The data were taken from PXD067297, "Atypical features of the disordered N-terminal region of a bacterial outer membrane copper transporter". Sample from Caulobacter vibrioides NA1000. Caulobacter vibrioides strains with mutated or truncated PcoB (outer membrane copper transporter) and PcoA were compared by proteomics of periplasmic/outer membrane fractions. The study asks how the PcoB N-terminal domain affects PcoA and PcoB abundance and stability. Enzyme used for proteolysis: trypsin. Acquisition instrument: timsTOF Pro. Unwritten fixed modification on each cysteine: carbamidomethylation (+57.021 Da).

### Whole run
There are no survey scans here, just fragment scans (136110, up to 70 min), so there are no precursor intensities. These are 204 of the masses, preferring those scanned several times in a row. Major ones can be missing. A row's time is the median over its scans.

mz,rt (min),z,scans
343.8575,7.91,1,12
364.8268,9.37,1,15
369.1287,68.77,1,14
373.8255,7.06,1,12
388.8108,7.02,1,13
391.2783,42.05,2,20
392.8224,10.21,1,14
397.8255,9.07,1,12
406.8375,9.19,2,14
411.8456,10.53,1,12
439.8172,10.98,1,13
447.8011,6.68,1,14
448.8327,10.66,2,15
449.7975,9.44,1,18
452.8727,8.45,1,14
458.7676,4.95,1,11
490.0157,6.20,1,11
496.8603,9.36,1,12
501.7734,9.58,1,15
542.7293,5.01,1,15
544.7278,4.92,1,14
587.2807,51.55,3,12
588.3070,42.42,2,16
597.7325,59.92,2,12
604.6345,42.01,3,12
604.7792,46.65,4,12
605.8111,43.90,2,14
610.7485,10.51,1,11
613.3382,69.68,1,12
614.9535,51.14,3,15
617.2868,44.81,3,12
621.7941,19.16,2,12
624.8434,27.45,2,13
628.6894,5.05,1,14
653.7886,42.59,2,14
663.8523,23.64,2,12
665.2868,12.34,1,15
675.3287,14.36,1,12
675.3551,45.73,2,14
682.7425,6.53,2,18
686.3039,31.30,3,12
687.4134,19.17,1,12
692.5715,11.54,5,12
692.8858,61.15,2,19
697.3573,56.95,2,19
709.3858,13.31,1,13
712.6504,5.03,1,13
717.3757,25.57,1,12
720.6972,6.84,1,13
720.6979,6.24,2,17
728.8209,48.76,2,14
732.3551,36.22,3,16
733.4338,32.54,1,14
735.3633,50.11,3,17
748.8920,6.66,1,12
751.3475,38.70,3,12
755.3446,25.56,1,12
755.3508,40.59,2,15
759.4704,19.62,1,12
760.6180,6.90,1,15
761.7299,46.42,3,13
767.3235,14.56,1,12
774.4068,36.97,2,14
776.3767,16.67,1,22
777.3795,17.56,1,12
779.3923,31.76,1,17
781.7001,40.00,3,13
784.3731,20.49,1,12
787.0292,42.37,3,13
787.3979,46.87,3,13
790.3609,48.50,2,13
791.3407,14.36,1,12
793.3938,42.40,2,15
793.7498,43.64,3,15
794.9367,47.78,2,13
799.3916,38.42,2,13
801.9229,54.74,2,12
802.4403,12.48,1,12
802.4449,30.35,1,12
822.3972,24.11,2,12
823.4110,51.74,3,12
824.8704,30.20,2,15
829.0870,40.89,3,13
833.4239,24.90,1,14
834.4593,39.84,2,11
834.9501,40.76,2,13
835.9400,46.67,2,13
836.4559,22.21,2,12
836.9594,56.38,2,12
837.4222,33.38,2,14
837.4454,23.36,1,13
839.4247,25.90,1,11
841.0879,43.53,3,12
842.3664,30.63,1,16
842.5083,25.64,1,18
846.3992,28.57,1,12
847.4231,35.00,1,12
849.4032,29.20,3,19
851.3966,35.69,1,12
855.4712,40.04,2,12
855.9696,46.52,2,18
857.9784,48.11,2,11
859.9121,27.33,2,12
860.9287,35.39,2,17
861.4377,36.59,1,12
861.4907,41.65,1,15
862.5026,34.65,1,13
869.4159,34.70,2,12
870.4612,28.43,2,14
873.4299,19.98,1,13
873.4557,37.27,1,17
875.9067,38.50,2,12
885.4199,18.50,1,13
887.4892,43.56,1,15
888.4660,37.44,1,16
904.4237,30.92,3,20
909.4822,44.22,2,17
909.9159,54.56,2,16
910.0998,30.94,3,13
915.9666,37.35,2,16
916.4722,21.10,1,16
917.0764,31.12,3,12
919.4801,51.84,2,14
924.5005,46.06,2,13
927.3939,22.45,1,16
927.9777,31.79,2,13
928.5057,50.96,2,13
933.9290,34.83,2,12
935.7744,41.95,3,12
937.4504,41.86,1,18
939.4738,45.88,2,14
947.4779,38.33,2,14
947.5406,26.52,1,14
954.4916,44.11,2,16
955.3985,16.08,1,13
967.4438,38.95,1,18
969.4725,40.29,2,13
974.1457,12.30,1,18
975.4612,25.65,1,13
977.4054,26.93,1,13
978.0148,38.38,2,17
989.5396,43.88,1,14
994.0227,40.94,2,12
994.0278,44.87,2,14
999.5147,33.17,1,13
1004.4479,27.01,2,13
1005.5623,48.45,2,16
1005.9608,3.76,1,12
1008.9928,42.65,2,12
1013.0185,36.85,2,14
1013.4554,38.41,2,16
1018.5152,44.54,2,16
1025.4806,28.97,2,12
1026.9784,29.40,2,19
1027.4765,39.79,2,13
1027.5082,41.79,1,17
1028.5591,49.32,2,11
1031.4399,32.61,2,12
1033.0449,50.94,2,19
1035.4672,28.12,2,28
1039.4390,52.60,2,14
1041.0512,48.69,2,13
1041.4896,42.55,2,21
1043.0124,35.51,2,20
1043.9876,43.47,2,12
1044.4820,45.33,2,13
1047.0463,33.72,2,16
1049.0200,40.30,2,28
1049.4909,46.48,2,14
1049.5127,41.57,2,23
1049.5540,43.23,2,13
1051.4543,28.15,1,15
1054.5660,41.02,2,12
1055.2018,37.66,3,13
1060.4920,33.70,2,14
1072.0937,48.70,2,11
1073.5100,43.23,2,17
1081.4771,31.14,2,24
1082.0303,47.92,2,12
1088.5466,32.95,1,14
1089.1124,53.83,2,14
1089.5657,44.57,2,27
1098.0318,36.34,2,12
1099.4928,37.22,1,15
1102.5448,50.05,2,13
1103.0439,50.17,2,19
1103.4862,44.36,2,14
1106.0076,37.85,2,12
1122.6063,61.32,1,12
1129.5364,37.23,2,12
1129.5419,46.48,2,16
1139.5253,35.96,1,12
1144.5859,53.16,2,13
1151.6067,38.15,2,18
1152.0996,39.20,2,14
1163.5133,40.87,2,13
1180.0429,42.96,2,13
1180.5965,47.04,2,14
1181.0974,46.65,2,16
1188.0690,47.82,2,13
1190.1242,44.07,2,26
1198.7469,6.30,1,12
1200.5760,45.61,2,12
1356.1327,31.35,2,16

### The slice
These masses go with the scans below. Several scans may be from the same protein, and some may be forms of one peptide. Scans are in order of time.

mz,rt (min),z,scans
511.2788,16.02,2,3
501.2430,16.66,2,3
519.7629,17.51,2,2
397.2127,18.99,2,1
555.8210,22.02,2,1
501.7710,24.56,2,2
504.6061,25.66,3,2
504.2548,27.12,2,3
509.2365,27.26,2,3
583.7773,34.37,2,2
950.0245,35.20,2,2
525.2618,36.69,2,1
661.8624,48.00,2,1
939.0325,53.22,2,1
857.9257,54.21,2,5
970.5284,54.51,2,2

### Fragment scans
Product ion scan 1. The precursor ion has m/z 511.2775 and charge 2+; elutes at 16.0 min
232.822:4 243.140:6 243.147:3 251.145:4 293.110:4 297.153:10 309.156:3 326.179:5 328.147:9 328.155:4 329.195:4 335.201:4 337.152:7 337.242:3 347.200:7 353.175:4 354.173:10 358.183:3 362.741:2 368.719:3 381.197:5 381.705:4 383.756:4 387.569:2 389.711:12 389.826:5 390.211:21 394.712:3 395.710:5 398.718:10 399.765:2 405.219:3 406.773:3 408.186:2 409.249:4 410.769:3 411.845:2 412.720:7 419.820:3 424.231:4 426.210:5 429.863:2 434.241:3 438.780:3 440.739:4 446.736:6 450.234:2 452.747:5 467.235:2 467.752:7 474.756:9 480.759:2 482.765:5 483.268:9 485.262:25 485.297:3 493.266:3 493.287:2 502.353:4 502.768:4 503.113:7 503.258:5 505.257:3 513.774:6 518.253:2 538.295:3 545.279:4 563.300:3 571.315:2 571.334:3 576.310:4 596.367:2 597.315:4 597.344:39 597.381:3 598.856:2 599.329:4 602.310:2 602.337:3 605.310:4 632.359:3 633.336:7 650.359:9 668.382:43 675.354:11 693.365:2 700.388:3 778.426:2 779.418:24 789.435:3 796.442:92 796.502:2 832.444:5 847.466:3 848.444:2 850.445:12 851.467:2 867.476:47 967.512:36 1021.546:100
Marked peaks: y3+ (347.200), y5+ (597.344), y6+ (668.382), y7+ (796.442), y7++ (398.718), y8+ (867.476), y8++ (434.241), y9++ (482.765), b4+ (354.173), b6+ (538.295), b7+ (675.354), b9++ (424.231), y3-H2O+ (329.195), y4-NH3+ (467.235), y6-H2O+ (650.359), y6-NH3++ (326.179), y7-H2O+ (778.426), y7-NH3+ (779.418), y7-H2O++ (389.711), y7-NH3++ (390.211), y8-NH3+ (850.445), b4-NH3+ (337.152), b5-NH3+ (408.186), parent-NH3++ (502.768), parent+ (1021.546), internal PAQ (297.153)
ID: GPAQALHATR
Certainty: very strong

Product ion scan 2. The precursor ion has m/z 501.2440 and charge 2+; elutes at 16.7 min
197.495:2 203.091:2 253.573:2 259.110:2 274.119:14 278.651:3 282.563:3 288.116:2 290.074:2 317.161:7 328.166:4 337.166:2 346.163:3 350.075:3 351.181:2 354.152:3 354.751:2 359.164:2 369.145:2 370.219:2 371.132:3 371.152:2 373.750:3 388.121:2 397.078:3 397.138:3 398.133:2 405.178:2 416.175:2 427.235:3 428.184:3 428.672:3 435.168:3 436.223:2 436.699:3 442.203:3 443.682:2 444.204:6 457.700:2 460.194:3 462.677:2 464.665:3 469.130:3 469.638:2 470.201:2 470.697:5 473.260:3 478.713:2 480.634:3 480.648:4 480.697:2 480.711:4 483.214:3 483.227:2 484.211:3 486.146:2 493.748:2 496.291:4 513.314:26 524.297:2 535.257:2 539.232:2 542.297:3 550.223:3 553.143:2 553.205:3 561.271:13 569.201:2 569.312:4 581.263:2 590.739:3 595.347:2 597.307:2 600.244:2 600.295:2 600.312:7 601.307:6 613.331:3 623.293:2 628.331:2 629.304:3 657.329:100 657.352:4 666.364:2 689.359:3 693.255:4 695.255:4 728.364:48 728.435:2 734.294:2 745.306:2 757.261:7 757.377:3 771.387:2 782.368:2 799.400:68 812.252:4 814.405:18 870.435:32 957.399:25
Marked peaks: y5+ (600.312), y6+ (657.329), y7+ (728.364), y8+ (799.400), y9+ (870.435), b3+ (274.119), b8+ (771.387), y4-H2O+ (483.227), y4-NH3+ (484.211), y8-NH3+ (782.368), internal VNR (370.219), internal GVNR (427.235)
ID: MAAAGVNRPD
Certainty: very strong

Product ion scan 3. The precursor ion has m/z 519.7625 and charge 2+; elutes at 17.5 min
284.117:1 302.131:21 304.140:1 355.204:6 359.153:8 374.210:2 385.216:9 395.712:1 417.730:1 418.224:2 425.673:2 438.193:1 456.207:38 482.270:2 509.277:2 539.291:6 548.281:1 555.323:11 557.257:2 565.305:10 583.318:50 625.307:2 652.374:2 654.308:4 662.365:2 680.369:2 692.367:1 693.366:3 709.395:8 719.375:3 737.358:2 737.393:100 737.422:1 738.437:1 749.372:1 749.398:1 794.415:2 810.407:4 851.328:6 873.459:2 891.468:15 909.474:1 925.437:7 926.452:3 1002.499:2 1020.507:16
Marked peaks: y3+ (302.131), y4+ (359.153), y5+ (456.207), y6+ (557.257), y7+ (654.308), y8+ (810.407), y9+ (925.437), b3+ (385.216), b4+ (482.270), b5+ (583.318), b6+ (680.369), b7+ (737.393), b8++ (417.730), b9+ (891.468), y5-H2O+ (438.193), b5-H2O+ (565.305), b6-H2O+ (662.365), b7-H2O+ (719.375), b9-H2O+ (873.459), a5+ (555.323), a6+ (652.374), a7+ (709.395)
ID: LDRPTPGPGE
Certainty: very strong

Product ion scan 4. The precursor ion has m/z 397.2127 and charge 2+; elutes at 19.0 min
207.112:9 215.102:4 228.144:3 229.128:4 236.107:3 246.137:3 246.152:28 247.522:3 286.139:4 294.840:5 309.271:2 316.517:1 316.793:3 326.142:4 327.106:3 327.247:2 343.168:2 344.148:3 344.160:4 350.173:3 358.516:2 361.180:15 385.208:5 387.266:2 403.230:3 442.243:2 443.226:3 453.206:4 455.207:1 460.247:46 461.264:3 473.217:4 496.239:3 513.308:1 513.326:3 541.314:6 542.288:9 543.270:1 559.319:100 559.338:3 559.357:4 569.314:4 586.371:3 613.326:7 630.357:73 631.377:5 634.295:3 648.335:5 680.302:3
Marked peaks: y2+ (246.152), y3+ (361.180), y4+ (460.247), y5+ (559.319), y6+ (630.357), y2-H2O+ (228.144), y2-NH3+ (229.128), y3-H2O+ (343.168), y3-NH3+ (344.160), y4-H2O+ (442.243), y4-NH3+ (443.226), y5-H2O+ (541.314), y5-NH3+ (542.288), y6-NH3+ (613.326), a2+ (207.112), internal VD (215.102), internal VDA (286.139), internal AVVD (385.208)
ID: YAVVDAR
Certainty: very strong

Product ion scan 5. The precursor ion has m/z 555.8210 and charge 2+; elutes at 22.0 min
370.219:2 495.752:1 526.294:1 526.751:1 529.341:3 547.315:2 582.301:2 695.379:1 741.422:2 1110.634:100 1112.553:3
Marked peaks: y4+ (529.341), y6+ (741.422), b3+ (370.219), b5+ (582.301), b6+ (695.379), parent-NH3++ (547.315), parent+ (1110.634)
ID: VNRPDLLQR
Certainty: strong

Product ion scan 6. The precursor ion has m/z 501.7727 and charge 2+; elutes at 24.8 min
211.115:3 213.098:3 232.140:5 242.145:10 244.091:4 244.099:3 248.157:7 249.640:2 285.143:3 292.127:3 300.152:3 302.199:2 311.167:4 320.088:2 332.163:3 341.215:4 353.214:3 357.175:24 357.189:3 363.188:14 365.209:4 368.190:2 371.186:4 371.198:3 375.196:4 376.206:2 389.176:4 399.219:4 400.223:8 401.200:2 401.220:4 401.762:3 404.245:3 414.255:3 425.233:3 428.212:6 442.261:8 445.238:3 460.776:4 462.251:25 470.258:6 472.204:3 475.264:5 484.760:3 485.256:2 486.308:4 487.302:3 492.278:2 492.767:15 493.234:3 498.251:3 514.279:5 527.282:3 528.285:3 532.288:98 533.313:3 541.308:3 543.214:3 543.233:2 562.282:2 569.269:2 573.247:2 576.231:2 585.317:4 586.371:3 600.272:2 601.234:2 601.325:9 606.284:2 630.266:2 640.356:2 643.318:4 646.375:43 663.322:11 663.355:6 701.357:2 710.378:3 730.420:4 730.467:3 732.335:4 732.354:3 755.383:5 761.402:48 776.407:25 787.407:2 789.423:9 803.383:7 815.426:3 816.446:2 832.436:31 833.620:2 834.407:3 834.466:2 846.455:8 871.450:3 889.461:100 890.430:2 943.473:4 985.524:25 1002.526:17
Marked peaks: y2+ (248.157), y3+ (363.188), y4+ (462.251), y6+ (646.375), y7+ (761.402), y8+ (832.436), y9+ (889.461), y9++ (445.238), b3+ (242.145), b4+ (357.175), b5+ (470.258), b6+ (541.308), b7+ (640.356), b8+ (755.383), y8-NH3+ (815.426), y9-H2O+ (871.450), a5+ (442.261), parent-H2O++ (492.767), internal GAD (244.091), internal ADI (300.152), internal DIAV (399.219)
ID: LGADIAVDTK
Certainty: very strong

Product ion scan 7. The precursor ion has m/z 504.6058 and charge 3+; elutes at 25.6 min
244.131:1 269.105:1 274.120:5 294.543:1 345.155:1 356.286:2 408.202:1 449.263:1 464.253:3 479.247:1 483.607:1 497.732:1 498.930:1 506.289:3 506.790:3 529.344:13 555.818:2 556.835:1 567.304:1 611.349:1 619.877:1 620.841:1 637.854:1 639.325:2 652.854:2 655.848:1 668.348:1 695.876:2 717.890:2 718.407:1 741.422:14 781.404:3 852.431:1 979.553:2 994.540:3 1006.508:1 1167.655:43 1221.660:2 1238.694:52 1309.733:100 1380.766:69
Compared with scan 2, the neutral mass is about 510.32 Da heavier. The peaks in common include that scan's b3+. Moved by the same mass: that scan's y6+ to 1167.655 (y10+ here), y7+ to 1238.694 (y11+ here), y8+ to 1309.733 (y12+ here), y9+ to 1380.766 (y13+ here).
Marked peaks: y4+ (529.344), y6+ (741.422), y7++ (449.263), y8++ (506.289), y9++ (555.818), y10+ (1167.655), y11+ (1238.694), y12+ (1309.733), y13+ (1380.766), b3+ (274.120), b4+ (345.155), y8-NH3+ (994.540), y11-NH3+ (1221.660), parent-NH3+++ (498.930)
ID: MAAAGVNRPDLLQR
Certainty: very strong

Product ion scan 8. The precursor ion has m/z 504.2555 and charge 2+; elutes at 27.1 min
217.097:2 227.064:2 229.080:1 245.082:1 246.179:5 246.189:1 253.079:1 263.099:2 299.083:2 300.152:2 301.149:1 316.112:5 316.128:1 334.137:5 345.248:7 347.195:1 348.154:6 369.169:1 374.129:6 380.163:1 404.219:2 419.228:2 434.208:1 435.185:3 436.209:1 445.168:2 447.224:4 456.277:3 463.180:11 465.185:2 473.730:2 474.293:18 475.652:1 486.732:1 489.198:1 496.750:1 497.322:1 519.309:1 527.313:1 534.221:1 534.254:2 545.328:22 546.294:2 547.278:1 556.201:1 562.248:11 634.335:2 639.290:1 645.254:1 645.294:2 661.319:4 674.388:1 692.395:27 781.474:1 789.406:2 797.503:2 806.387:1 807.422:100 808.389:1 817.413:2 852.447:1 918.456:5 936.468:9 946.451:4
Marked peaks: y2+ (246.179), y3+ (345.248), y4+ (474.293), y5+ (545.328), y6+ (692.395), y7+ (807.422), y7++ (404.219), y8+ (936.468), b3+ (316.112), b4+ (463.180), b5+ (534.221), y4-H2O+ (456.277), y5-H2O+ (527.313), y6-H2O+ (674.388), y7-H2O+ (789.406), y8-H2O+ (918.456), b4-H2O+ (445.168), b6-H2O+ (645.254), a4+ (435.185), internal AEV (300.152), internal DFA (334.137), internal FAE (348.154), internal FAEV (447.224)
ID: AEDFAEVVK
Certainty: very strong

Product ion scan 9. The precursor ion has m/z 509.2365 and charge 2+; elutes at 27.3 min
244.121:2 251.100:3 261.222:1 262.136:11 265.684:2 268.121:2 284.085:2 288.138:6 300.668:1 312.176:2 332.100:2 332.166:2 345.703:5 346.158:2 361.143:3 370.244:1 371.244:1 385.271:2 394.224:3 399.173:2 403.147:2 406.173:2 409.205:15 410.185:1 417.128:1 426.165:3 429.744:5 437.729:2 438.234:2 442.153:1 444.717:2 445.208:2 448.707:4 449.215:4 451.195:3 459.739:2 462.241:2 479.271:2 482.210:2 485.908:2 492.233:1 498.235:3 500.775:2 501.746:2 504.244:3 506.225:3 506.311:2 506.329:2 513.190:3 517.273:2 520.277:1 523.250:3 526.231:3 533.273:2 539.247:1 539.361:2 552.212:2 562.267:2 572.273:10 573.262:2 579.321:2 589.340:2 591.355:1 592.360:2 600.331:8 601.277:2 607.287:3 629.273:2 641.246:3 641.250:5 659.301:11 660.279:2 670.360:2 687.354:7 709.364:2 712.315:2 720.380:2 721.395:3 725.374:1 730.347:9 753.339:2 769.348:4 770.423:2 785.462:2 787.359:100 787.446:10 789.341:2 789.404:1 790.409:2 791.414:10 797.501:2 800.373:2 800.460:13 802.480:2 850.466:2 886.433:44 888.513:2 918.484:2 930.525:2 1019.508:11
Marked peaks: y2+ (262.136), y3+ (409.205), y4+ (572.273), y5+ (659.301), y6+ (730.347), y7+ (787.359), y8+ (886.433), b3+ (288.138), y7-H2O+ (769.348), internal SY (251.100), internal YFD (426.165)
ID: MVGASYFDK
Certainty: very strong

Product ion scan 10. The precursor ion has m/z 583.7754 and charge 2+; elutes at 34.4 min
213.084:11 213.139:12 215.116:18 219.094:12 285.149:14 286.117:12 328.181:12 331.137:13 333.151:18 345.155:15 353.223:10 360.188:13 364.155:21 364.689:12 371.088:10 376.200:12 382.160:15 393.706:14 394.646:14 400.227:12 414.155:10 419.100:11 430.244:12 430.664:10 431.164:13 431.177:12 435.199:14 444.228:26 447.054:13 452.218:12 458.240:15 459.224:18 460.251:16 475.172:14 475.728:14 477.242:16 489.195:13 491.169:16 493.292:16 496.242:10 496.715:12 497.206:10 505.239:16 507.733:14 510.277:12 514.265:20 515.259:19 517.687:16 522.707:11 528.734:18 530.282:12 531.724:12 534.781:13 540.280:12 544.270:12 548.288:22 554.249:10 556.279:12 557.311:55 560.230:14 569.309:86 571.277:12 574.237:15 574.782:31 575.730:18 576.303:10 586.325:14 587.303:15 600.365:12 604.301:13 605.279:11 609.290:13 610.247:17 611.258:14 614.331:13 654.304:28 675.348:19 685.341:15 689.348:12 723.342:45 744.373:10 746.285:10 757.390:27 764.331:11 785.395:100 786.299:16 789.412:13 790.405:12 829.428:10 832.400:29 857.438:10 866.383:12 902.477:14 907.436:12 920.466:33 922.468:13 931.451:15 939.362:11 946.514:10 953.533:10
Marked peaks: y2+ (219.094), y3+ (382.160), y7+ (610.247), b4+ (444.228), b5+ (557.311), b6+ (614.331), b9+ (785.395), y3-H2O+ (364.155), internal CALL (458.240)
ID: VCALLGGGGYAE
Certainty: very strong

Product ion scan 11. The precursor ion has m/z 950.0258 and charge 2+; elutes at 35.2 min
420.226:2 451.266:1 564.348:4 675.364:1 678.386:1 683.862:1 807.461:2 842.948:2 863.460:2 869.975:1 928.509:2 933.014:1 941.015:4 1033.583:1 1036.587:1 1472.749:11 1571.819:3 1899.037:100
Marked peaks: y4+ (420.226), y9+ (863.460), y11+ (1033.583), y16+ (1472.749), y17+ (1571.819), y18++ (842.948), b5+ (564.348), b7+ (678.386), b11+ (1036.587), b15++ (683.862), parent-H2O++ (941.015), parent+ (1899.037)
ID: TLLVHGGTSGIGTTAIAMAK
Certainty: strong

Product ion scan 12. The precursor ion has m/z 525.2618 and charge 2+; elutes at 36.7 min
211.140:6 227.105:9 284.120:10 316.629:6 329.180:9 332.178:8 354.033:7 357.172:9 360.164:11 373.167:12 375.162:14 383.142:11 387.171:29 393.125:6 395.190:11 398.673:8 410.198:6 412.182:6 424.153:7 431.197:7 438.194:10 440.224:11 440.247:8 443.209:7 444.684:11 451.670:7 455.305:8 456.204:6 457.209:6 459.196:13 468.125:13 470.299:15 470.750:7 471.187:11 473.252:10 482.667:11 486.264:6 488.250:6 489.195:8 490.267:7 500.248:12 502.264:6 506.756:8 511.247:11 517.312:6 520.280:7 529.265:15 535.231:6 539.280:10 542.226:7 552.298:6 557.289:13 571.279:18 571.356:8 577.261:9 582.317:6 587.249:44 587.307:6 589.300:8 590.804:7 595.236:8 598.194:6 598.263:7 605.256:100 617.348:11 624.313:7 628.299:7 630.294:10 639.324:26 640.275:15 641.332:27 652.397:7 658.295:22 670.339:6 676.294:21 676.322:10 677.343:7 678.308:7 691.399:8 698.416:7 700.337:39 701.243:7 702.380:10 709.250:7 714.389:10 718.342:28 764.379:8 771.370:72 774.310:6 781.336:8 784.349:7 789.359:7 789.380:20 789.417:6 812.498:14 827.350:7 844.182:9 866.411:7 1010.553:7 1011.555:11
Marked peaks: y3+ (332.178), y6+ (617.348), b6+ (605.256), b7+ (718.342), b8+ (789.380), b3-H2O+ (284.120), b6-H2O+ (587.249), b7-H2O+ (700.337), b8-H2O+ (771.370), a6+ (577.261)
ID: AETMTAIAIE
Certainty: weak

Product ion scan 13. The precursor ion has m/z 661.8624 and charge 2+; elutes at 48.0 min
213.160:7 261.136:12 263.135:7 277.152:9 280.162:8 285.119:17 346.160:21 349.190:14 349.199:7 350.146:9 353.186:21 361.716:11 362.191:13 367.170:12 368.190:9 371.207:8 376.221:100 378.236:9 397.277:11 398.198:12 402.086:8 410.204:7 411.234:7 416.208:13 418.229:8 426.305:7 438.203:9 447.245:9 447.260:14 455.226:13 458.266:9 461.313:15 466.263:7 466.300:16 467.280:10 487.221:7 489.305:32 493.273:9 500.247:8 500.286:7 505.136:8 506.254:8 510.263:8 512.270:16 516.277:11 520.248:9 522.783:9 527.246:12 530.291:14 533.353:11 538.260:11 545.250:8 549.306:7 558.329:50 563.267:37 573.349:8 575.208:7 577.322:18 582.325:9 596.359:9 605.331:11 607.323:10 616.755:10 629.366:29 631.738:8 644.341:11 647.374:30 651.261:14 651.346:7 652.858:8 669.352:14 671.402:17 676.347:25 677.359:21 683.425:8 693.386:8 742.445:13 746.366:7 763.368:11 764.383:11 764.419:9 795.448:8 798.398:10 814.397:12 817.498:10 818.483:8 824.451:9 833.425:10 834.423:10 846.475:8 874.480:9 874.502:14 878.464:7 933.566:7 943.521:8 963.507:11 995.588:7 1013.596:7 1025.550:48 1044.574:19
Marked peaks: y3+ (362.191), y5+ (506.254), y6+ (563.267), y7+ (676.347), y8+ (763.368), y9+ (834.423), b2+ (213.160), b3+ (376.221), b4+ (489.305), b6+ (647.374), b9+ (874.502), y6-H2O+ (545.250), b6-H2O+ (629.366), b7-H2O+ (742.445), b10-H2O+ (943.521), b11-H2O+ (1044.574), a4+ (461.313), parent-H2O++ (652.858), internal VYIA (447.260)
ID: IVYIASLGGSTLE
Certainty: very strong

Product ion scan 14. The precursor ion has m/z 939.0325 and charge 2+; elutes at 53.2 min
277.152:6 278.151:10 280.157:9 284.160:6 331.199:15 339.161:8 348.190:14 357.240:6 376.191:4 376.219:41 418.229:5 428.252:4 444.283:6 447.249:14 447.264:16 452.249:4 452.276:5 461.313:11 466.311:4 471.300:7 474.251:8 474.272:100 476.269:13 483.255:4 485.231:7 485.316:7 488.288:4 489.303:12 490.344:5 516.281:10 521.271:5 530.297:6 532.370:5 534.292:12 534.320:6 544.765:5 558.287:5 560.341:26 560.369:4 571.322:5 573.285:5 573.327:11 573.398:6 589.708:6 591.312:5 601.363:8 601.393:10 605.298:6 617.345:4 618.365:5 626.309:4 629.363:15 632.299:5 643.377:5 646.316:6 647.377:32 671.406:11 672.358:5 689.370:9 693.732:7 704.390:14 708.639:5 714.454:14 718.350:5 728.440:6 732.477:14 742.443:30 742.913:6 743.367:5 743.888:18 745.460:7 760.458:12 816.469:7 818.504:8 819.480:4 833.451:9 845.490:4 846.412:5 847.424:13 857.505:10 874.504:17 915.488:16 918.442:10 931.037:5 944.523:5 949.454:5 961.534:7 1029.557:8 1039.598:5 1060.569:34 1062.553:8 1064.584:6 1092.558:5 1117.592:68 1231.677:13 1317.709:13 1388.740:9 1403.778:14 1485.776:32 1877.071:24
Relative to scan 13, the neutral mass is about 554.34 Da heavier. The peaks in common include that scan's b3+, b4+, b6+ and b9+. Moved by the same mass: that scan's y6+ to 1117.592 (y11+ here), y8+ to 1317.709 (y13+ here), y9+ to 1388.740 (y14+ here).
Marked peaks: y2+ (278.151), y4+ (474.272), y10+ (1060.569), y11+ (1117.592), y13+ (1317.709), y14+ (1388.740), b3+ (376.219), b4+ (489.303), b5+ (560.341), b6+ (647.377), b7+ (760.458), b9+ (874.504), b10+ (961.534), b14+ (1403.778), y15-NH3++ (742.913), b4-H2O+ (471.300), b6-H2O+ (629.363), b7-H2O+ (742.443), a4+ (461.313), internal YI (277.152), internal YIA (348.190)
ID: IVYIASLGGSTLEVPVMK
Certainty: strong

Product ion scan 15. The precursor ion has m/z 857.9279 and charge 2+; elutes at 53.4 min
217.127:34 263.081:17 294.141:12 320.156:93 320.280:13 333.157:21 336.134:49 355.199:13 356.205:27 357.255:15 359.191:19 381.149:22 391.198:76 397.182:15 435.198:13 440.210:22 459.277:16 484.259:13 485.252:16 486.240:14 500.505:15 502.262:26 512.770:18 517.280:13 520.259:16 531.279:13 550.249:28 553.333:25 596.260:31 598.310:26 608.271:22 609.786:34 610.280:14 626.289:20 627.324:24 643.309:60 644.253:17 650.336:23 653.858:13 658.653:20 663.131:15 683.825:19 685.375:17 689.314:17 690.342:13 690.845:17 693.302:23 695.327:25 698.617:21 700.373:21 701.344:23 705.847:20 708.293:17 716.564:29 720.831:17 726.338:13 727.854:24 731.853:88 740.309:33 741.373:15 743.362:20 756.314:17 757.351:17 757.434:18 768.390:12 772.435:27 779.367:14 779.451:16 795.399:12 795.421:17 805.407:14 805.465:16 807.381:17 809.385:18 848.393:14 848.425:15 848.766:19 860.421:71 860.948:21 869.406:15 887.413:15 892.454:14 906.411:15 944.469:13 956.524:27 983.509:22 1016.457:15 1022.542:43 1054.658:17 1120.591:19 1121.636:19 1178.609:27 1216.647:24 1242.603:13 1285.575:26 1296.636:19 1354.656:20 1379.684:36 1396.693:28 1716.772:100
Marked peaks: y7+ (700.373), y11+ (1022.542), y13+ (1216.647), b3+ (336.134), b6+ (693.302), b8+ (887.413), b8-H2O+ (869.406), b14-H2O+ (1379.684)
ID: MGFYPPPPGAPATLGLE
Certainty: weak

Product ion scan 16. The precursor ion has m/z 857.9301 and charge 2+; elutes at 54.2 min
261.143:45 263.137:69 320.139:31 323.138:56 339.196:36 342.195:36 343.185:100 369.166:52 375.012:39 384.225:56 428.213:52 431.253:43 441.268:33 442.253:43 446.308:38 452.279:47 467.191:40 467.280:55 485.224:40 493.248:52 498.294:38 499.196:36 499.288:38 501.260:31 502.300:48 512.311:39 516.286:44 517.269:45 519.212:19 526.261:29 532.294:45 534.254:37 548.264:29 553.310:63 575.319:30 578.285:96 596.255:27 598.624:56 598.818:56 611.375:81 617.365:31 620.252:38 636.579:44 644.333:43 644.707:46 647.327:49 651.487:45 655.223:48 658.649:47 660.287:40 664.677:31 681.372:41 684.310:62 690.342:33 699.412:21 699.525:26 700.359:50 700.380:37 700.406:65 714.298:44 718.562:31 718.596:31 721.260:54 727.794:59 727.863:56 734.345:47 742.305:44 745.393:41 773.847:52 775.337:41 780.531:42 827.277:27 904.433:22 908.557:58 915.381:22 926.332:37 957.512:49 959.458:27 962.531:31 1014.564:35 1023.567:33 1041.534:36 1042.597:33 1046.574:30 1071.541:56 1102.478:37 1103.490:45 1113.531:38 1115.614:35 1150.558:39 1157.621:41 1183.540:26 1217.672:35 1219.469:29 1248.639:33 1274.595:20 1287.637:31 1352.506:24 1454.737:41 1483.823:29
Marked peaks: y2+ (261.143), y4+ (431.253), y5+ (532.294), y7+ (700.380), b4+ (499.196), b5+ (596.255), b12+ (1183.540), b15+ (1454.737)
ID: MGFYPPPPGAPATLGLE
Certainty: weak

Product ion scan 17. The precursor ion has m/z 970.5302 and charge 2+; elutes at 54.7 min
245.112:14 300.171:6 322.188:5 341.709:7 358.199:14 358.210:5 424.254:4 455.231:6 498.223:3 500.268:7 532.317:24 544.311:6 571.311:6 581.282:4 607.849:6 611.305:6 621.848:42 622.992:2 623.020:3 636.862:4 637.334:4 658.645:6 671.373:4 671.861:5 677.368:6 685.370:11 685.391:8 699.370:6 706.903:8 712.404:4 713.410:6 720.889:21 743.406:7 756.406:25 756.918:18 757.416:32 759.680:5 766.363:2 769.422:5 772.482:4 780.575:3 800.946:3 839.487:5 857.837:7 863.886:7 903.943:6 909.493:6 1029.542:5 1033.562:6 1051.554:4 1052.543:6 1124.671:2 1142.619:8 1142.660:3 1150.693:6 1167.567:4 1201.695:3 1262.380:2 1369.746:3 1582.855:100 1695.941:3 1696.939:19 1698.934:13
Marked peaks: y2+ (245.112), y3+ (358.199), y5+ (500.268), y6+ (571.311), y7+ (699.370), b3+ (322.188), b5+ (532.317), b10+ (1029.542), b11+ (1142.619), b13+ (1369.746), b13++ (685.370), b14++ (720.889), b15++ (756.406), b16+ (1582.855), b17+ (1695.941), internal PGDLDL (611.305)
ID: HALPIPGDLDLVQAAALPE
Certainty: very strong

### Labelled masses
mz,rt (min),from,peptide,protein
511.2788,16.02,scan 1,GPAQALHATR,"NAD(P)H quinone oxidoreductase, PIG3 family (A0A0H3CBI0)"
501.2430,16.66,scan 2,MAAAGVNRPD,"NAD(P)H quinone oxidoreductase, PIG3 family (A0A0H3CBI0)"
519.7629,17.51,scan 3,LDRPTPGPGE,"NAD(P)H quinone oxidoreductase, PIG3 family (A0A0H3CBI0)"
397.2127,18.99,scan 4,YAVVDAR,"NAD(P)H quinone oxidoreductase, PIG3 family (A0A0H3CBI0)"
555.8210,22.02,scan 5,VNRPDLLQR,"NAD(P)H quinone oxidoreductase, PIG3 family (A0A0H3CBI0)"
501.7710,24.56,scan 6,LGADIAVDTK,"NAD(P)H quinone oxidoreductase, PIG3 family (A0A0H3CBI0)"
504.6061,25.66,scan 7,MAAAGVNRPDLLQR,"NAD(P)H quinone oxidoreductase, PIG3 family (A0A0H3CBI0)"
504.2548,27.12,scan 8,AEDFAEVVK,"NAD(P)H quinone oxidoreductase, PIG3 family (A0A0H3CBI0)"
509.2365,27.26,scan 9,MVGASYFDK,"NAD(P)H quinone oxidoreductase, PIG3 family (A0A0H3CBI0)"
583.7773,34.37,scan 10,VCALLGGGGYAE,"NAD(P)H quinone oxidoreductase, PIG3 family (A0A0H3CBI0)"
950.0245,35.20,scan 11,TLLVHGGTSGIGTTAIAMAK,"NAD(P)H quinone oxidoreductase, PIG3 family (A0A0H3CBI0)"
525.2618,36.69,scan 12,AETMTAIAIE (only a guess),"NAD(P)H quinone oxidoreductase, PIG3 family (A0A0H3CBI0), if the peptide is right"
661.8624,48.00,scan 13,IVYIASLGGSTLE,"NAD(P)H quinone oxidoreductase, PIG3 family (A0A0H3CBI0)"
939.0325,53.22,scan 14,IVYIASLGGSTLEVPVMK,"NAD(P)H quinone oxidoreductase, PIG3 family (A0A0H3CBI0)"
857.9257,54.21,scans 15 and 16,MGFYPPPPGAPATLGLE (uncertain),"NAD(P)H quinone oxidoreductase, PIG3 family (A0A0H3CBI0), if the peptide is right"
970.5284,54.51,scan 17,HALPIPGDLDLVQAAALPE,"NAD(P)H quinone oxidoreductase, PIG3 family (A0A0H3CBI0)"

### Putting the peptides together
- Scans 1, 2, 3, 4, 5, 6, 7, 8, 9, 10, 11, 13, 14 and 17: 14 peptides of NAD(P)H quinone oxidoreductase, PIG3 family (CCNA_03402, A0A0H3CBI0). These scans cover residues 15-34, 39-52, 87-124, 144-163, 185-203, 214-222 and 233-250 of its 324 residues. Scans 12, 15 and 16 may belong here too.